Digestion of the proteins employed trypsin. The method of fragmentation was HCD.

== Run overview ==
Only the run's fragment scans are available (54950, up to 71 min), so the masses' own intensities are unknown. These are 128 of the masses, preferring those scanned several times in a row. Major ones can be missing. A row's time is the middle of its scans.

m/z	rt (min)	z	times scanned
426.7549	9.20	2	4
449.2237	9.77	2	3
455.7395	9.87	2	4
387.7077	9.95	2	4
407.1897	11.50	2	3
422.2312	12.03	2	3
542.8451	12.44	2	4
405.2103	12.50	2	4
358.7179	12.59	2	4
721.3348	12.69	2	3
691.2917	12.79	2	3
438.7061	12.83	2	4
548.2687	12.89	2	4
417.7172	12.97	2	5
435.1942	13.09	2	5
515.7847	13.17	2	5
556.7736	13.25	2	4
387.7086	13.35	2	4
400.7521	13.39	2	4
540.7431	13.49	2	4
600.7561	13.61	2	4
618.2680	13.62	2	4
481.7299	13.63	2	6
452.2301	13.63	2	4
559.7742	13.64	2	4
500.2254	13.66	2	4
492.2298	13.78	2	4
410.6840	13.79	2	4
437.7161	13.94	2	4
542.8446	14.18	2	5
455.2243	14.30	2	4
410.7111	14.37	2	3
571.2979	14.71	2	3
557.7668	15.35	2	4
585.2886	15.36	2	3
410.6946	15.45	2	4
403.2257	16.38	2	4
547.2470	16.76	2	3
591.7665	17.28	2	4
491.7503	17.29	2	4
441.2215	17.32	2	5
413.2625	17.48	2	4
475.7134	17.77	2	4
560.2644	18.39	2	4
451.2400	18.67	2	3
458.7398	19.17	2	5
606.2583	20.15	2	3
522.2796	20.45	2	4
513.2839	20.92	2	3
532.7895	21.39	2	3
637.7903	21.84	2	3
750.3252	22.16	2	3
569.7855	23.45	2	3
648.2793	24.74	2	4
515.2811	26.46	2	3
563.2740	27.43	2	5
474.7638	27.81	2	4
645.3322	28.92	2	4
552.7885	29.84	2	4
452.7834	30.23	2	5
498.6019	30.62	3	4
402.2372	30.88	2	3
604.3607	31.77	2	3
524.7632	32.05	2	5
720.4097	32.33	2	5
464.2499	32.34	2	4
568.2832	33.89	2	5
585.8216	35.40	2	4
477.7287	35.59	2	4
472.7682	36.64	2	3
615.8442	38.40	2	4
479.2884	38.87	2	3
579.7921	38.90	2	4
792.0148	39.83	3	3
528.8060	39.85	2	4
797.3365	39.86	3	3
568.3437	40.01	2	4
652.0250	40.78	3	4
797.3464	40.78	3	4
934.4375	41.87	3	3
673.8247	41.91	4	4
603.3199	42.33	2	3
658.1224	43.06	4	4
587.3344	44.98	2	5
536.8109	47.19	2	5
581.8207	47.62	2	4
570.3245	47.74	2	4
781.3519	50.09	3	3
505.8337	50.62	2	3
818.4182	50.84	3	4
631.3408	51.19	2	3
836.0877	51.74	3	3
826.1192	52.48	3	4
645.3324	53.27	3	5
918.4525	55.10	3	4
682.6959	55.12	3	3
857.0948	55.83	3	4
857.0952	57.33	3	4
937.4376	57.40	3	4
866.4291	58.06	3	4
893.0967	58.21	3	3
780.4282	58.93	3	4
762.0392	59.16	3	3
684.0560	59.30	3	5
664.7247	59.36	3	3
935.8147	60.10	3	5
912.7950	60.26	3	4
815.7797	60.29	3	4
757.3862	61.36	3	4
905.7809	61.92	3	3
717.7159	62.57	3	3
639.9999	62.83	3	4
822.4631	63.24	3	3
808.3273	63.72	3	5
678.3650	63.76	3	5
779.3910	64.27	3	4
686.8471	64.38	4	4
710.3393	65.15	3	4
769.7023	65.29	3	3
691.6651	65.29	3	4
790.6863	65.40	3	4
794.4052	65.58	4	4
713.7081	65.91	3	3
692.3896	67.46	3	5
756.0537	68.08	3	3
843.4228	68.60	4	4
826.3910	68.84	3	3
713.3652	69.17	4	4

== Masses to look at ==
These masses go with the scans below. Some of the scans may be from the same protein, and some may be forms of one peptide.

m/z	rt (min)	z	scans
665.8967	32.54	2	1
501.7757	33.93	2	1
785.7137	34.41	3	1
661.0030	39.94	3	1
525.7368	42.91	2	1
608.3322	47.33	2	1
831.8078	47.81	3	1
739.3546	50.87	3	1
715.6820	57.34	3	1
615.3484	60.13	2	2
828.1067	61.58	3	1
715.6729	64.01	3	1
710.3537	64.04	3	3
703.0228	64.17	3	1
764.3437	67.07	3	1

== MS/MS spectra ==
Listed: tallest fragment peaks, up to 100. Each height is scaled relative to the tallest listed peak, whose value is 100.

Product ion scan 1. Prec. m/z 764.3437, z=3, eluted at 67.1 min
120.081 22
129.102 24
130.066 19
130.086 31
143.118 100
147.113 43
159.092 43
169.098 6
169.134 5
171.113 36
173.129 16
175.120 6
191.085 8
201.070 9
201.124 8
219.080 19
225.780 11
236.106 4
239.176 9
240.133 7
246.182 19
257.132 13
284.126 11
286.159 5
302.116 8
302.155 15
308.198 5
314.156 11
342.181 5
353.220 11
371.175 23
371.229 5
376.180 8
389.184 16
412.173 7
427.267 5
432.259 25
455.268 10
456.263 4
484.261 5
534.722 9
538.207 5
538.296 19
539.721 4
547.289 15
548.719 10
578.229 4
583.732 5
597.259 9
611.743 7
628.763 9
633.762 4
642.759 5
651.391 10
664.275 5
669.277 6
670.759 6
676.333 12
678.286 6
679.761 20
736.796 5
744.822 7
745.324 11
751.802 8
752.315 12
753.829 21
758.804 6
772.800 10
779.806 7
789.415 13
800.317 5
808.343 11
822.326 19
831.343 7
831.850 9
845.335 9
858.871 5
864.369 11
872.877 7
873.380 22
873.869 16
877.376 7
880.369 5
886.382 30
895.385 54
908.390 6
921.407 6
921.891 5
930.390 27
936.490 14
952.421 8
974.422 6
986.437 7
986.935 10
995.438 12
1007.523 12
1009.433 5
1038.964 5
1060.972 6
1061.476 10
Interpreted peaks: 147.113 [y(1)], 246.182 [y(2)], 432.259 [y(3)], 547.289 [y(4)], 676.333 [y(5)], 789.415 [y(6)], 936.490 [y(7)], 1007.523 [y(8)], 895.385 [y(16)++], 995.438 [y(18)++], 1060.972 [y(19)++], 171.113 [b(2)], 302.155 [b(3)], 389.184 [b(4)], 880.369 [b(9)], 129.102 [y(1)-H2O], 130.086 [y(1)-NH3], 886.382 [y(16)-H2O++], 986.437 [y(18)-H2O++], 986.935 [y(18)-NH3++], 371.175 [b(4)-H2O], 484.261 [b(5)-H2O], 143.118 [a(2)], 169.098 [int(PA)], 173.129 [int(SL-CO)], 191.085 [int(MS-CO)], 201.070 [int(MS-H2O)], 201.124 [int(SL)], 219.080 [int(MS)], 302.116 [int(DW)], 120.081 [F immonium], 159.092 [W immonium], 1061.476 [y(19)++ 13C]
Shortlist:
1. GLMSLPADGSESTAFIEDWVK, carrying a calcium ion in place of two protons (+37.947 Da) at an undetermined site: strong, 90%

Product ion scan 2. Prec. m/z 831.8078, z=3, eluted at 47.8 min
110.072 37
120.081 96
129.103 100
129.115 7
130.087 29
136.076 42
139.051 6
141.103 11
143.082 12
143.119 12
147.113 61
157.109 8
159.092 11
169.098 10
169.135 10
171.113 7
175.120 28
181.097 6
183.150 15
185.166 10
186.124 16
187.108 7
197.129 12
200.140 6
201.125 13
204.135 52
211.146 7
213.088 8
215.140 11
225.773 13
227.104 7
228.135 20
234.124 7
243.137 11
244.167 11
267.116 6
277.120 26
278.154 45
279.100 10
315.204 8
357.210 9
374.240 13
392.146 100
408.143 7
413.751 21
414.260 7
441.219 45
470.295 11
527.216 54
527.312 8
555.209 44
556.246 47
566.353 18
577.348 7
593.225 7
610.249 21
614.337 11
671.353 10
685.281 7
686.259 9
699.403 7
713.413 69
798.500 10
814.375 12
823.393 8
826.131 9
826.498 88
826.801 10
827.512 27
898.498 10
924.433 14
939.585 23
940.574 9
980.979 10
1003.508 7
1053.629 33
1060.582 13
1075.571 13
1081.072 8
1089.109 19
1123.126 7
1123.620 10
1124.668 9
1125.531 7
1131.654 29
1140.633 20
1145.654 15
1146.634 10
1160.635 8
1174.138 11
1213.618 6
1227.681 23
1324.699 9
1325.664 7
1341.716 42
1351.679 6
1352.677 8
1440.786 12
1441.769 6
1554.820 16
Interpreted peaks: 147.113 [y(1)], 204.135 [y(2)], 374.240 [y(4)], 699.403 [y(7)], 1140.633 [y(11)], 1227.681 [y(12)], 614.337 [y(12)++], 1341.716 [y(13)], 671.353 [y(13)++], 1440.786 [y(14)], 1554.820 [y(15)], 713.413 [b(6)], 357.210 [b(6)++], 826.498 [b(7)], 413.751 [b(7)++], 939.585 [b(8)], 470.295 [b(8)++], 1053.629 [b(9)], 527.312 [b(9)++], 1060.582 [b(19)++], 1089.109 [b(20)++], 1145.654 [b(21)++], 1174.138 [b(22)++], 129.103 [y(1)-H2O], 130.087 [y(1)-NH3], 186.124 [y(2)-H2O], 187.108 [y(2)-NH3], 243.137 [y(5)-H2O++], 1123.620 [y(11)-NH3], 1324.699 [y(13)-NH3], 1160.635 [y(22)-NH3++], 129.115 [a(1)], 798.500 [a(7)], 826.131 [precursor-NH3+++], 141.103 [int(PA-CO)], 143.119 [int(GI-CO)], 169.098 [int(PA)], 169.135 [int(PV-CO)], 171.113 [int(GI)], 197.129 [int(PV)], 200.140 [int(IN-CO)], 228.135 [int(IN)], 120.081 [F immonium]
Shortlist:
1. RQPALFIINVNSGEVRPVEGIGK: strong, 90%

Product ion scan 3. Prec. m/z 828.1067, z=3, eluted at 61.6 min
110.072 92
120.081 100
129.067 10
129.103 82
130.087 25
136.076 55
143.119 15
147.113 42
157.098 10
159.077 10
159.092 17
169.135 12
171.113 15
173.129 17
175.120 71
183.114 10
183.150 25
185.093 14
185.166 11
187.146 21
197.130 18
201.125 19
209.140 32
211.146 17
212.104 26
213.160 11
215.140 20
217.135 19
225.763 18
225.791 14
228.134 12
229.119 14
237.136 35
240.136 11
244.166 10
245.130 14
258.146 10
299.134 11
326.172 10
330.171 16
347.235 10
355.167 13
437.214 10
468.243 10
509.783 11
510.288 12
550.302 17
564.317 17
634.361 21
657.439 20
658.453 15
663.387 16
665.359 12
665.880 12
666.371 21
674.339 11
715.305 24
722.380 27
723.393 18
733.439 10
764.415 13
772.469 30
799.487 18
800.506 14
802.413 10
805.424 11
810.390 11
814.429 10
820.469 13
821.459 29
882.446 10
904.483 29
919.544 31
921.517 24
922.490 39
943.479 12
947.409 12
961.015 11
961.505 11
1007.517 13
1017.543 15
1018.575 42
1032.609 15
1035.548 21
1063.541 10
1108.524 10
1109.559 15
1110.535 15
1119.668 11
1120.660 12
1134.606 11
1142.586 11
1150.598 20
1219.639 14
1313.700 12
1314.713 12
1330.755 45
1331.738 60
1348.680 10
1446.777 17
Interpreted peaks: 175.120 [y(1)], 634.361 [y(5)], 733.439 [y(6)], 820.469 [y(7)], 921.517 [y(8)], 1018.575 [y(9)], 509.783 [y(9)++], 1219.639 [y(11)], 1348.680 [y(12)], 171.113 [b(2)], 212.104 [b(4)++], 922.490 [b(9)], 1035.548 [b(10)], 1134.606 [b(11)], 904.483 [y(8)-NH3], 1017.543 [b(10)-H2O], 143.119 [a(2)], 258.146 [a(3)], 299.134 [int(NSP)], 110.072 [H immonium], 120.081 [F immonium], 510.288 [y(9)++ 13C]
Shortlist:
1. GIDHLKSNGLVENSPTSVAQFLR: weak, 50%
2. GIEHLISNGLVENSPTSVAQFLR selected as M+1: weak, 45%

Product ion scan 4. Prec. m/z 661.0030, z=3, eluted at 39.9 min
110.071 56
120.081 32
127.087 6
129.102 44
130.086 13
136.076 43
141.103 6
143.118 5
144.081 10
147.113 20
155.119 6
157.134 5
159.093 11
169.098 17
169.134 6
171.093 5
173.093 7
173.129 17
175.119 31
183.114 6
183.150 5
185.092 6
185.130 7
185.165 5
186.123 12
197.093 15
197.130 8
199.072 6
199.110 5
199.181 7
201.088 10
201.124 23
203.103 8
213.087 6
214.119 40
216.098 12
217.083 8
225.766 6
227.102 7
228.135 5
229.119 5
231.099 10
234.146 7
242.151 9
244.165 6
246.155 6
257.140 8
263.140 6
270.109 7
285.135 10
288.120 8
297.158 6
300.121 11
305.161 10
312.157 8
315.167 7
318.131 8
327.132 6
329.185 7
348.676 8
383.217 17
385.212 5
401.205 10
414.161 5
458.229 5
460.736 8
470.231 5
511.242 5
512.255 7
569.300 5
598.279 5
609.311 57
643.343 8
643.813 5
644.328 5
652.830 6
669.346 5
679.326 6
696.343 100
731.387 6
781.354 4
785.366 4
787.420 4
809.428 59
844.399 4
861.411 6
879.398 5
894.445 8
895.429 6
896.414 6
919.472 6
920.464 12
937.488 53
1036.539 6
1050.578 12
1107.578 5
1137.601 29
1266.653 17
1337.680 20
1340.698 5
Interpreted peaks: 175.119 [y(1)], 246.155 [y(2)], 383.217 [y(3)], 512.255 [y(4)], 609.311 [y(5)], 305.161 [y(5)++], 696.343 [y(6)], 348.676 [y(6)++], 809.428 [y(7)], 937.488 [y(8)], 1050.578 [y(9)], 1137.601 [y(10)], 569.300 [y(10)++], 1266.653 [y(11)], 1337.680 [y(12)], 669.346 [y(12)++], 214.119 [b(2)], 315.167 [b(3)], 644.328 [b(6)], 844.399 [b(8)], 679.326 [y(6)-NH3], 919.472 [y(8)-H2O], 920.464 [y(8)-NH3], 460.736 [y(8)-NH3++], 197.093 [b(2)-NH3], 297.158 [b(3)-H2O], 895.429 [b(17)-NH3++], 186.123 [a(2)], 157.134 [int(IA-CO)], 173.093 [int(AE-CO)], 173.129 [int(SI-CO)], 183.114 [int(SI-H2O)], 185.092 [int(SP)], 185.130 [int(IA)], 199.072 [int(ES-H2O)], 199.110 [int(PE-CO)], 201.088 [int(AE)], 201.124 [int(SI)], 203.103 [int(TE-CO)], 213.087 [int(TE-H2O)], 216.098 [int(NT)], 217.083 [int(ES)], 227.102 [int(PE)], 231.099 [int(TE)], 242.151 [int(LQ)], 270.109 [int(AES-H2O)], 288.120 [int(AES)], 300.121 [int(TES-H2O)], 318.131 [int(TES)], 329.185 [int(SLQ)], 401.205 [int(ESIA)], 458.229 [int(ESLQ)], 110.071 [H immonium]
Shortlist:
1. VNTESIAESLQISPEHAR: very strong, 99%

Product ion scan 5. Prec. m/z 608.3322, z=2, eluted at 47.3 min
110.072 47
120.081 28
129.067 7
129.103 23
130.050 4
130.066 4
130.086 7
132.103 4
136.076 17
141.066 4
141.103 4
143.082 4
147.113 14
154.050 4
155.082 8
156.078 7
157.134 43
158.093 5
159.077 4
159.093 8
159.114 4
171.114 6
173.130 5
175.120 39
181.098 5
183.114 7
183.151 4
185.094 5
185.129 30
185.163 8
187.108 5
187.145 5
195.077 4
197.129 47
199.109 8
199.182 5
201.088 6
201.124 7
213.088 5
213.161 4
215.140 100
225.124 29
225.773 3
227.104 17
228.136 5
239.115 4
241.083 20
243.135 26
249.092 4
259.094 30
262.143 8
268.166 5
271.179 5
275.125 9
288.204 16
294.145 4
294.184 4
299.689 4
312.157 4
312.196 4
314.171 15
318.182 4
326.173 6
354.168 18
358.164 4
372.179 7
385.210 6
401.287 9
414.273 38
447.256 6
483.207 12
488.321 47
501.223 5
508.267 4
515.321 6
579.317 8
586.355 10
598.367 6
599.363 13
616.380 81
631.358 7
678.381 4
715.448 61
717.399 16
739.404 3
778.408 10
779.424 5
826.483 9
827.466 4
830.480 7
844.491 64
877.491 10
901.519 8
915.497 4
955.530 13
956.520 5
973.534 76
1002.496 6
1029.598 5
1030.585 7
Interpreted peaks: 175.120 [y(1)], 288.204 [y(2)], 401.287 [y(3)], 488.321 [y(4)], 616.380 [y(5)], 715.448 [y(6)], 844.491 [y(7)], 973.534 [y(8)], 243.135 [b(2)], 372.179 [b(3)], 501.223 [b(4)], 158.093 [y(1)-NH3], 271.179 [y(2)-NH3], 598.367 [y(5)-H2O], 299.689 [y(5)-H2O++], 826.483 [y(7)-H2O], 827.466 [y(7)-NH3], 955.530 [y(8)-H2O], 225.124 [b(2)-H2O], 354.168 [b(3)-H2O], 483.207 [b(4)-H2O], 215.140 [a(2)], 173.130 [int(SL-CO)], 183.114 [int(SL-H2O)], 201.124 [int(SL)], 228.136 [int(VQ)], 241.083 [int(EE-H2O)], 259.094 [int(EE)], 358.164 [int(EEV)]
Shortlist:
1. ELEEVQSLLR: very strong, 99%

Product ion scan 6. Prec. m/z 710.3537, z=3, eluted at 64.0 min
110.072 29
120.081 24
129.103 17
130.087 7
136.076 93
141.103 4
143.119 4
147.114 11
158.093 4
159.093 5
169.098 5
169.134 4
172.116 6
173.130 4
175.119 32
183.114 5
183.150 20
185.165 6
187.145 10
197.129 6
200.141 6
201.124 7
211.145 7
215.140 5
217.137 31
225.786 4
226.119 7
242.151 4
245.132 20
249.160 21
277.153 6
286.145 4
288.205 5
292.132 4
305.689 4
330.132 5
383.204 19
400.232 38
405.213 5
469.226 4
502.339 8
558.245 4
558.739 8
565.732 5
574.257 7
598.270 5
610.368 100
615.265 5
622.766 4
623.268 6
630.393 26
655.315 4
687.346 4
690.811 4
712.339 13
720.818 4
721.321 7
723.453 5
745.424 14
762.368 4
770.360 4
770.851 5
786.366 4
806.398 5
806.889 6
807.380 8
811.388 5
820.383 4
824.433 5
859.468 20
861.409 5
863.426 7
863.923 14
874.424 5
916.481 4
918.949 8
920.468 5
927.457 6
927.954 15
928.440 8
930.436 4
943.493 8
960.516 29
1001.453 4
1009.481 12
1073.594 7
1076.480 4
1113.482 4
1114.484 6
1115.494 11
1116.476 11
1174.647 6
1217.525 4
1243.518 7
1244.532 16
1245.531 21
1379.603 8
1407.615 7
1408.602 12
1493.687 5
Interpreted peaks: 175.119 [y(1)], 400.232 [y(3)], 610.368 [y(5)], 305.689 [y(5)++], 723.453 [y(6)], 277.153 [b(2)], 405.213 [b(3)], 1114.484 [b(9)], 1243.518 [b(10)], 158.093 [y(1)-NH3], 383.204 [y(3)-NH3], 249.160 [a(2)], 136.076 [Y immonium]
Shortlist:
1. IYQLMDNVDEYIPIPQR, carrying a sodium ion in place of a proton (+21.982 Da) at an undetermined site: strong, 90%

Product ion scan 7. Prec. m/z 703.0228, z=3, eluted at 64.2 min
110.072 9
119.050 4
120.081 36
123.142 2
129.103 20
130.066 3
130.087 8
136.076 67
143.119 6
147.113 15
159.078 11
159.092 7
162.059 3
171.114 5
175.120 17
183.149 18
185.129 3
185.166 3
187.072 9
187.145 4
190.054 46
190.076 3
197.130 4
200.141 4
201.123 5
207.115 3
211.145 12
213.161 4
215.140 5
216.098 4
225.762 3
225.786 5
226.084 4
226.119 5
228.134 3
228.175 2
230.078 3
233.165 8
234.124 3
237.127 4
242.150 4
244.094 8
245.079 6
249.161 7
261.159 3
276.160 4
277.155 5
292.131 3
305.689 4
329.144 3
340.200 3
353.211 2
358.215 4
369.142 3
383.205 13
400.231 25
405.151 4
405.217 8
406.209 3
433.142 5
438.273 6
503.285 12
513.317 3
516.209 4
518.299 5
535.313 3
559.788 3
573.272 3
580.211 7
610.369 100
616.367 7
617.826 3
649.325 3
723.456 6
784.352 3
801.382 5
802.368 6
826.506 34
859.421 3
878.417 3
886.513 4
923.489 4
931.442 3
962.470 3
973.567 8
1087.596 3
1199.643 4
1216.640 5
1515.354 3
Relative to scan 6, the neutral mass is about 21.99 Da lighter. Shared peaks include scan 6's b(2), b(3), y(1), y(3), y(5), y(5)++ and y(6).
Interpreted peaks: 175.120 [y(1)], 400.231 [y(3)], 513.317 [y(4)], 610.369 [y(5)], 305.689 [y(5)++], 723.456 [y(6)], 886.513 [y(7)], 277.155 [b(2)], 405.217 [b(3)], 518.299 [b(4)], 878.417 [b(7)], 383.205 [y(3)-NH3], 249.161 [a(2)], 329.144 [int(DNV)], 136.076 [Y immonium]
Shortlist:
1. IYQLMDNVDEYIPIPQR: very strong, 99%

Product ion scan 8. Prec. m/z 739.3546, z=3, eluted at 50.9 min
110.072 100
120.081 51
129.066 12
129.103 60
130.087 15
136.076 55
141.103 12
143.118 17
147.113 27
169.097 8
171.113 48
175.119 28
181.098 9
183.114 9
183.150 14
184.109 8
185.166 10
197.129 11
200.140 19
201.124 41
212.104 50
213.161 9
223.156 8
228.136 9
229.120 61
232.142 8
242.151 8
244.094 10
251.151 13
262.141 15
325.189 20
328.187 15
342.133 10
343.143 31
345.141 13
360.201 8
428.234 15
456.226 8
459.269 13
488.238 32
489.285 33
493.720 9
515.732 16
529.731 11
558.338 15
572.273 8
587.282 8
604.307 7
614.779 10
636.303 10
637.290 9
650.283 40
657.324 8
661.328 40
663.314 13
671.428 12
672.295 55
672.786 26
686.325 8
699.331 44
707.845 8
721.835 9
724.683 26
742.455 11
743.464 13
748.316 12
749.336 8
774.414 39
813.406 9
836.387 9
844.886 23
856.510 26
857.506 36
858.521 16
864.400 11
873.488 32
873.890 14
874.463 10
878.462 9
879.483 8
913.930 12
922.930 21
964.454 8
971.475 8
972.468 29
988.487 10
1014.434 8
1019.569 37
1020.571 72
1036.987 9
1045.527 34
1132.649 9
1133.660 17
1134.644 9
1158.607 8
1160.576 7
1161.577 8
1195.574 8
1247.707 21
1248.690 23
Interpreted peaks: 175.119 [y(1)], 489.285 [y(4)], 604.307 [y(5)], 661.328 [y(6)], 774.414 [y(7)], 873.488 [y(8)], 988.487 [y(9)], 1045.527 [y(10)], 1158.607 [y(11)], 844.886 [y(15)++], 229.120 [b(2)], 328.187 [b(3)], 529.731 [b(9)++], 614.779 [b(11)++], 672.295 [b(12)++], 721.835 [b(13)++], 864.400 [b(16)++], 587.282 [y(5)-NH3], 428.234 [y(8)-H2O++], 971.475 [y(9)-NH3], 201.124 [a(2)], 110.072 [H immonium]
Shortlist:
1. VEVVTPEEHLGDVIGDLNSR plus a calcium ion in place of two protons (+37.947 Da), site not determined: strong, 90%

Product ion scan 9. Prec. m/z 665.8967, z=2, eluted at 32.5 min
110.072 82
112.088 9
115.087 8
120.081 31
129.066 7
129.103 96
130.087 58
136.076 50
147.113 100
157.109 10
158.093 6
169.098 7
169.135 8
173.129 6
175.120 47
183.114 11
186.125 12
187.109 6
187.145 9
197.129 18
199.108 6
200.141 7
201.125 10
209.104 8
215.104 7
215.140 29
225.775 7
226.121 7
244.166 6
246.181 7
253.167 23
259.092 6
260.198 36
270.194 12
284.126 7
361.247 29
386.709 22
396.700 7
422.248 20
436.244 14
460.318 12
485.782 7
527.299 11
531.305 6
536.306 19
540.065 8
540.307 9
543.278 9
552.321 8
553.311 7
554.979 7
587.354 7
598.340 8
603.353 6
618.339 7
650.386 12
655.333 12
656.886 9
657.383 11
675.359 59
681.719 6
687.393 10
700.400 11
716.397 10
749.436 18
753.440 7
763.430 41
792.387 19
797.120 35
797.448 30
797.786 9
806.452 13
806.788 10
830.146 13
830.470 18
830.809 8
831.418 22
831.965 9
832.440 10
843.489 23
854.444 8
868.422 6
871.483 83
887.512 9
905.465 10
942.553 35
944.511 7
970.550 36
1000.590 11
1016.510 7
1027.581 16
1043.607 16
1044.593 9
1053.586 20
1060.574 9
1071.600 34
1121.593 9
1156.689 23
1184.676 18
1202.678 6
Interpreted peaks: 147.113 [y(1)], 260.198 [y(2)], 361.247 [y(3)], 460.318 [y(4)], 531.305 [b(4)], 618.339 [b(5)], 675.359 [b(6)], 386.709 [b(7)++], 871.483 [b(8)], 436.244 [b(8)++], 970.550 [b(9)], 485.782 [b(9)++], 1071.600 [b(10)], 536.306 [b(10)++], 1184.676 [b(11)], 129.103 [y(1)-H2O], 130.087 [y(1)-NH3], 1053.586 [b(10)-H2O], 527.299 [b(10)-H2O++], 843.489 [a(8)], 942.553 [a(9)], 1043.607 [a(10)], 1156.689 [a(11)], 656.886 [precursor-H2O++], 657.383 [precursor-NH3++], 112.088 [R-NH3 immonium], 120.081 [F immonium]
Shortlist:
1. RQVFSGPVVTLK: very strong, 99%

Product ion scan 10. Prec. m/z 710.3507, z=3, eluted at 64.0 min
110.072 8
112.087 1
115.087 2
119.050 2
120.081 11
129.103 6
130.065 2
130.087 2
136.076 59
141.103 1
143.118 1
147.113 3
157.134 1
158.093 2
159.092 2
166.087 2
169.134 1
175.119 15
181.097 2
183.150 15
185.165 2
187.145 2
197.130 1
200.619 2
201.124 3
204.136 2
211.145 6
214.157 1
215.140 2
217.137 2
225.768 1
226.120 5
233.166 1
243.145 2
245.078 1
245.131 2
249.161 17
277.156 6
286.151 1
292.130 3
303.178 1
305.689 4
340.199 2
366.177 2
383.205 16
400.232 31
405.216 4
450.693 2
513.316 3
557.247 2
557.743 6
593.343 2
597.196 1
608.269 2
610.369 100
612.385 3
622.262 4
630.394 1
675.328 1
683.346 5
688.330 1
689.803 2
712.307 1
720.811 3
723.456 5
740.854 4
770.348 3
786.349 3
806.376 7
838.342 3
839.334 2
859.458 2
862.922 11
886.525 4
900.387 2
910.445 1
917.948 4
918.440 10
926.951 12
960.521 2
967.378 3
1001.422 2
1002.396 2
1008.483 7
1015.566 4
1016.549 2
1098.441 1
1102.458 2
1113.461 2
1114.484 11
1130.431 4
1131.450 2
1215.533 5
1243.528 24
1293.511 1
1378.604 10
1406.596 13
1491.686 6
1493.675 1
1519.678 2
The same precursor as scan 6 and at about the same time. Recurring here: that scan's b(3), b(9), b(10), y(1), y(3), y(5), y(5)++ and y(6).
Interpreted peaks: 175.119 [y(1)], 303.178 [y(2)], 400.232 [y(3)], 200.619 [y(3)++], 513.316 [y(4)], 610.369 [y(5)], 305.689 [y(5)++], 723.456 [y(6)], 886.525 [y(7)], 1015.566 [y(8)], 740.854 [y(12)++], 806.376 [y(13)++], 862.922 [y(14)++], 926.951 [y(15)++], 1008.483 [y(16)++], 277.156 [b(2)], 405.216 [b(3)], 786.349 [b(6)], 900.387 [b(7)], 1114.484 [b(9)], 1243.528 [b(10)], 1406.596 [b(11)], 1519.678 [b(12)], 158.093 [y(1)-NH3], 286.151 [y(2)-NH3], 383.205 [y(3)-NH3], 593.343 [y(5)-NH3], 917.948 [y(15)-H2O++], 918.440 [y(15)-NH3++], 249.161 [a(2)], 1215.533 [a(10)], 1378.604 [a(11)], 1491.686 [a(12)], 183.150 [int(IP-CO)], 211.145 [int(IP)], 217.137 [int(LM-CO)], 226.120 [int(PQ)], 245.078 [int(DE)], 245.131 [int(LM)], 292.130 [int(YQ)], 112.087 [R-NH3 immonium], 136.076 [Y immonium]
Shortlist:
1. IYQLMDNVDEYIPIPQR + a sodium ion in place of a proton (+21.982 Da) (site open): strong, 90%

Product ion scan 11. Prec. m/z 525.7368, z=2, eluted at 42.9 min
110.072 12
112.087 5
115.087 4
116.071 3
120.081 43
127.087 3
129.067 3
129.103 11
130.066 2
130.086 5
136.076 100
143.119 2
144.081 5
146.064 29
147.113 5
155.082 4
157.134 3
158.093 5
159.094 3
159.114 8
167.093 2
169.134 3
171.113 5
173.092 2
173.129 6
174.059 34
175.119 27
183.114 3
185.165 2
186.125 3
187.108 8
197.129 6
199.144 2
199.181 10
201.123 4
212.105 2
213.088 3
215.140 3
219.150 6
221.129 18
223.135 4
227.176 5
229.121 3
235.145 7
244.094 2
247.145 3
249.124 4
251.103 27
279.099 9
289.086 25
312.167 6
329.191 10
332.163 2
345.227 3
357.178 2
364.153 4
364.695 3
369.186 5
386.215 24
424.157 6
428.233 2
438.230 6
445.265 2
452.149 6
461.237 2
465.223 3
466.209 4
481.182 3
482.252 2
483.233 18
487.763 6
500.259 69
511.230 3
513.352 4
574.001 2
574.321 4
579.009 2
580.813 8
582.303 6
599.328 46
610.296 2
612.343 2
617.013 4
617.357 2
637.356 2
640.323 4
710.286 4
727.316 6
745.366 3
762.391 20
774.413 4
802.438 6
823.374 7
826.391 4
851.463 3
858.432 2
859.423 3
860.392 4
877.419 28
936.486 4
Interpreted peaks: 175.119 [y(1)], 329.191 [y(3)], 386.215 [y(4)], 500.259 [y(5)], 599.328 [y(6)], 762.391 [y(7)], 877.419 [y(8)], 174.059 [b(1)], 289.086 [b(2)], 452.149 [b(3)], 158.093 [y(1)-NH3], 312.167 [y(3)-NH3], 369.186 [y(4)-NH3], 483.233 [y(5)-NH3], 582.303 [y(6)-NH3], 745.366 [y(7)-NH3], 860.392 [y(8)-NH3], 146.064 [a(1)], 424.157 [a(3)], 127.087 [int(GP-CO)], 155.082 [int(GP)], 212.105 [int(GPG)], 251.103 [int(DY-CO)], 279.099 [int(DY)], 112.087 [R-NH3 immonium], 136.076 [Y immonium]
Shortlist:
1. (ac)-MDYVNGPGR: very strong, 99%
Apparently also in the isolation window: TFDILDQAK/2 at m/z 525.78, with 147.113 [y(1)], 249.124 [b(2)], 364.153 [b(3)], 461.237 [y(4)], 574.321 [y(5)], 802.438 [y(7)]

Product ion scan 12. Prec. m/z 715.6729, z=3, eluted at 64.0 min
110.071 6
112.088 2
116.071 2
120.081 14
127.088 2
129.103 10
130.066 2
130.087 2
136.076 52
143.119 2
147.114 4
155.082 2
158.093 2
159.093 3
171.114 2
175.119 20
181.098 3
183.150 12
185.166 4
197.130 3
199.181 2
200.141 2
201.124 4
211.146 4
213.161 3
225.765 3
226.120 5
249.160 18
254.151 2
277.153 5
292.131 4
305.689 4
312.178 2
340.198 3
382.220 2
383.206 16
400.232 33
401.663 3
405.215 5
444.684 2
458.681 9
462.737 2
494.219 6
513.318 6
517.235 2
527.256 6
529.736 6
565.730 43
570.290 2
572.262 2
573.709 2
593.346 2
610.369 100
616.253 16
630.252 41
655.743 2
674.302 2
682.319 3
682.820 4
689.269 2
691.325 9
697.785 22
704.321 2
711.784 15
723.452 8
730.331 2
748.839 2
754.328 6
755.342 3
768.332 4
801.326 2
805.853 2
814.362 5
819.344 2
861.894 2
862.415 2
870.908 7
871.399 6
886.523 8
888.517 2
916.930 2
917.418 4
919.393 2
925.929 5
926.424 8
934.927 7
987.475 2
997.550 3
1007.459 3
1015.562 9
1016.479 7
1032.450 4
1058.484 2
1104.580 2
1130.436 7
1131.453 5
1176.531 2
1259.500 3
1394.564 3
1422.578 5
Relative to scan 7, this peptide measures about 37.95 Da heavier. The peaks in common include that scan's b(3), y(1), y(3), y(4), y(5), y(5)++, y(6) and y(7).
Interpreted peaks: 175.119 [y(1)], 400.232 [y(3)], 513.318 [y(4)], 610.369 [y(5)], 305.689 [y(5)++], 723.452 [y(6)], 886.523 [y(7)], 1015.562 [y(8)], 748.839 [y(12)++], 814.362 [y(13)++], 870.908 [y(14)++], 934.927 [y(15)++], 1016.479 [y(16)++], 277.153 [b(2)], 405.215 [b(3)], 1130.436 [b(9)], 1259.500 [b(10)], 1422.578 [b(11)], 158.093 [y(1)-NH3], 382.220 [y(3)-H2O], 383.206 [y(3)-NH3], 593.346 [y(5)-NH3], 997.550 [y(8)-H2O], 805.853 [y(13)-NH3++], 861.894 [y(14)-H2O++], 925.929 [y(15)-H2O++], 926.424 [y(15)-NH3++], 1007.459 [y(16)-H2O++], 249.160 [a(2)], 1394.564 [a(11)], 183.150 [int(IP-CO)], 211.146 [int(IP)], 226.120 [int(PQ)], 292.131 [int(YQ)], 112.088 [R-NH3 immonium], 136.076 [Y immonium]
Shortlist:
1. IYQLMDNVDEYIPIPQR plus a calcium ion in place of two protons (+37.947 Da), site not determined: strong, 90%

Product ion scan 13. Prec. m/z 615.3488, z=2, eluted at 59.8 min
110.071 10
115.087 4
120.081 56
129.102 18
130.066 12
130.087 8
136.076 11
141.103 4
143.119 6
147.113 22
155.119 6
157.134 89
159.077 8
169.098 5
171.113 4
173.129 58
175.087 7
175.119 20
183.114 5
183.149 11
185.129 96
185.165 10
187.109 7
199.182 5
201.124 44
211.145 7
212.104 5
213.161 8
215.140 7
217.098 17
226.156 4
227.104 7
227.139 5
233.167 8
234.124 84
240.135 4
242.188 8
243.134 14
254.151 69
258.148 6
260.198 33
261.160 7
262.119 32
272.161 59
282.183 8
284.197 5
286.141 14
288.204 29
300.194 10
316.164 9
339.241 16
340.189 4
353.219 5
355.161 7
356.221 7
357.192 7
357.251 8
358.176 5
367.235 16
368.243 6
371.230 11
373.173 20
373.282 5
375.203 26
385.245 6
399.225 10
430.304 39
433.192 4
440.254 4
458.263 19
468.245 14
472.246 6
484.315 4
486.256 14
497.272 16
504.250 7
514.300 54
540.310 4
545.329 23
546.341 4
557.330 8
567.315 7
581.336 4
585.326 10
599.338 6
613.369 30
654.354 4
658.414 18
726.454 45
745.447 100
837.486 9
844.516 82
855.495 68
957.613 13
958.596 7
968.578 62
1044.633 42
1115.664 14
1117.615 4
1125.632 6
Interpreted peaks: 175.119 [y(1)], 288.204 [y(2)], 514.300 [y(4)], 613.369 [y(5)], 726.454 [y(6)], 855.495 [y(7)], 968.578 [y(8)], 262.119 [b(2)], 375.203 [b(3)], 504.250 [b(4)], 497.272 [y(4)-NH3], 837.486 [y(7)-H2O], 357.192 [b(3)-H2O], 358.176 [b(3)-NH3], 234.124 [a(2)], 340.189 [int(PEI)], 356.221 [int(LEL)], 120.081 [F immonium]
Shortlist:
1. NFLELVPEIR: very strong, 99%
Apparently also in the isolation window: LASLVSLDGILK/2 at m/z 614.88, with 147.113 [y(1)], 185.129 [b(2)], 260.198 [y(2)], 272.161 [b(3)], 373.282 [y(3)], 385.245 [b(4)], 430.304 [y(4)], 484.315 [b(5)], 545.329 [y(5)], 658.414 [y(6)], 745.447 [y(7)], 844.516 [y(8)], 1044.633 [y(10)], 1115.664 [y(11)]

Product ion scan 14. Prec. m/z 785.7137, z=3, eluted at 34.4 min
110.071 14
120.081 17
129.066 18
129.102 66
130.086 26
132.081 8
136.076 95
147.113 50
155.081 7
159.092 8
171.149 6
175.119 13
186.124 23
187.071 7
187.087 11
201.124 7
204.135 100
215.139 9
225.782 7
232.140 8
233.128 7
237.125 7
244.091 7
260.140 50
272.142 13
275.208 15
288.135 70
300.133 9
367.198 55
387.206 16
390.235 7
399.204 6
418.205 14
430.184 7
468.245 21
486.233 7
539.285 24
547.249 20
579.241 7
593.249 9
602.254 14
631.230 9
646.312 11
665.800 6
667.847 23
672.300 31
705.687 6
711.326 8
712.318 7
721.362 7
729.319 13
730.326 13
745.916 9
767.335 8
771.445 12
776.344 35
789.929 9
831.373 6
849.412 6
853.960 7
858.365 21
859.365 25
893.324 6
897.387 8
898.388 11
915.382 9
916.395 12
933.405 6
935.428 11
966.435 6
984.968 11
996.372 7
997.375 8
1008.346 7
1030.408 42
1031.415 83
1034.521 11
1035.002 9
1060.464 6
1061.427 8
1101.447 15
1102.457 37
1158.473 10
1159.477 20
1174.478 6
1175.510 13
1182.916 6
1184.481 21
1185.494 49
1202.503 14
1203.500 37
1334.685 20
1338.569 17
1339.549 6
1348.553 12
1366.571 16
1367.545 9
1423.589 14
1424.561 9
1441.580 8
Interpreted peaks: 147.113 [y(1)], 275.208 [y(2)], 390.235 [y(3)], 771.445 [y(7)], 1334.685 [y(12)], 667.847 [y(12)++], 849.412 [y(15)++], 935.428 [y(17)++], 984.968 [y(18)++], 1034.521 [y(19)++], 288.135 [b(2)], 387.206 [b(3)], 129.102 [y(1)-H2O], 130.086 [y(1)-NH3], 260.140 [a(2)], 110.071 [H immonium], 120.081 [F immonium], 159.092 [W immonium]
Shortlist:
1. TWVVGDTFDPNSHQGPQVDKK: strong, 90%

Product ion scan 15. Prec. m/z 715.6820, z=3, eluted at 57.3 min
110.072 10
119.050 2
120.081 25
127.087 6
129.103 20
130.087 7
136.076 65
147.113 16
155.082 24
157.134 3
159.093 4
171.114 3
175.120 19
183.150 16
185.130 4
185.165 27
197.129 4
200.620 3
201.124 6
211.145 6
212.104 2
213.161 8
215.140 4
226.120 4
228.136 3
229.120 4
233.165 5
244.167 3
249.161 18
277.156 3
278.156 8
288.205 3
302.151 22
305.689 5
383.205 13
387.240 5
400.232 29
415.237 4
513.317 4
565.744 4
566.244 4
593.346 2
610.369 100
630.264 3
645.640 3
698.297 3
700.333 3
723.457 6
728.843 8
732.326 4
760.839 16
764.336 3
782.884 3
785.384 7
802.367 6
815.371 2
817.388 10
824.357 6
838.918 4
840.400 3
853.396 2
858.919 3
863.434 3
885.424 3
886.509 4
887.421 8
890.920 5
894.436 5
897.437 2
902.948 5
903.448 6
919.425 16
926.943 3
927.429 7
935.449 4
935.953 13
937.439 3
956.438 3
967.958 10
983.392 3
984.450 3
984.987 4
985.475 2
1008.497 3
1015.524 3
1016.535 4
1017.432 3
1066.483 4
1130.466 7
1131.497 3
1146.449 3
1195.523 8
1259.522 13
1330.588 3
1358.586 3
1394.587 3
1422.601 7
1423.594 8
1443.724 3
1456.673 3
Against scan 6, the neutral mass is about 15.98 Da heavier. Recurring here: scan 6's b(2), y(1), y(3), y(5), y(5)++ and y(6). Shifted by that mass: that scan's b(10) to 1259.522.
Interpreted peaks: 175.120 [y(1)], 400.232 [y(3)], 200.620 [y(3)++], 513.317 [y(4)], 610.369 [y(5)], 305.689 [y(5)++], 723.457 [y(6)], 886.509 [y(7)], 277.156 [b(2)], 1259.522 [b(10)], 1422.601 [b(11)], 383.205 [y(3)-NH3], 593.346 [y(5)-NH3], 1066.483 [b(9)-CH4SO], 1195.523 [b(10)-CH4SO], 1358.586 [b(11)-CH4SO], 249.161 [a(2)], 136.076 [Y immonium], 1423.594 [b(11) 13C]
Shortlist:
1. IYQLM(ox)DNVDEYIPIPQR plus a sodium ion in place of a proton (+21.982 Da), site not determined: strong, 90%

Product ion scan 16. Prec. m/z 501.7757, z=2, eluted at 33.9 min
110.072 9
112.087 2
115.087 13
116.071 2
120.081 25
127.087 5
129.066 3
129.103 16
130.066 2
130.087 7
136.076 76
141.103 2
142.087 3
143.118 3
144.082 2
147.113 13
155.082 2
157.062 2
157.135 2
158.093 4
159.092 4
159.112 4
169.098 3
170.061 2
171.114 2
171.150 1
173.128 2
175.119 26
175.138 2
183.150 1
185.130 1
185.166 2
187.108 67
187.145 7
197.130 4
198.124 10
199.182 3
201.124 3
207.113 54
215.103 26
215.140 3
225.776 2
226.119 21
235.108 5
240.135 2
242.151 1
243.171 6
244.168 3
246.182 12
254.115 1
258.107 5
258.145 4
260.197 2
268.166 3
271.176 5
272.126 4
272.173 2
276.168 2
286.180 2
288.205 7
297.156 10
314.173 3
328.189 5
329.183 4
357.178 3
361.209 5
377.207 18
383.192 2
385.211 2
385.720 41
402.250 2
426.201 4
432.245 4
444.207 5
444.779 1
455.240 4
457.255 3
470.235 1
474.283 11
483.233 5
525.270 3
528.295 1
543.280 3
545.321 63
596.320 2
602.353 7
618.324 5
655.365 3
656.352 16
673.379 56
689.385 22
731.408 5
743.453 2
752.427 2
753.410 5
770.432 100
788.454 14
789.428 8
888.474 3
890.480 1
Interpreted peaks: 147.113 [y(1)], 246.182 [y(2)], 361.209 [y(3)], 432.245 [y(4)], 602.353 [y(6)], 689.385 [y(7)], 788.454 [y(8)], 215.103 [b(2)], 314.173 [b(3)], 129.103 [y(1)-H2O], 130.087 [y(1)-NH3], 383.192 [b(4)-H2O], 187.108 [a(2)], 286.180 [a(3)], 240.135 [int(SVA-H2O)], 242.151 [int(VAA)], 258.107 [int(AAD)], 258.145 [int(SVA)], 329.183 [int(SVAA)], 357.178 [int(VAAD)]
Shortlist:
1. DVVSVAADVK: very strong, 99%
Apparently also in the isolation window: AYPQAWIR/2 at m/z 502.77, with 175.119 [y(1)], 235.108 [b(2)], 288.205 [y(2)], 474.283 [y(3)], 545.321 [y(4)], 673.379 [y(5)], 770.432 [y(6)]

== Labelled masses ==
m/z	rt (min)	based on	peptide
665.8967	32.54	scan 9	RQVFSGPVVTLK
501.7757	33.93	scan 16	DVVSVAADVK
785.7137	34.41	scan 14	TWVVGDTFDPNSHQGPQVDKK
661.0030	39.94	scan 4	VNTESIAESLQISPEHAR
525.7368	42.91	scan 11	(ac)-MDYVNGPGR
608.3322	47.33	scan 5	ELEEVQSLLR
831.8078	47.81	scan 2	RQPALFIINVNSGEVRPVEGIGK
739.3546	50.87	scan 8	VEVVTPEEHLGDVIGDLNSR with a calcium ion in place of two protons (+37.947 Da) (unlocalised)
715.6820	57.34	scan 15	IYQLM(ox)DNVDEYIPIPQR plus a sodium ion in place of a proton (+21.982 Da), site not determined
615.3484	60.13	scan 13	NFLELVPEIR
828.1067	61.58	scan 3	GIDHLKSNGLVENSPTSVAQFLR (uncertain)
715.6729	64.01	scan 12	IYQLMDNVDEYIPIPQR with a calcium ion in place of two protons (+37.947 Da) (unlocalised)
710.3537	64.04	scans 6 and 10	IYQLMDNVDEYIPIPQR plus a sodium ion in place of a proton (+21.982 Da), site not determined
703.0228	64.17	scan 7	IYQLMDNVDEYIPIPQR
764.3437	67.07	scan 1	GLMSLPADGSESTAFIEDWVK with a calcium ion in place of two protons (+37.947 Da); the site is not settled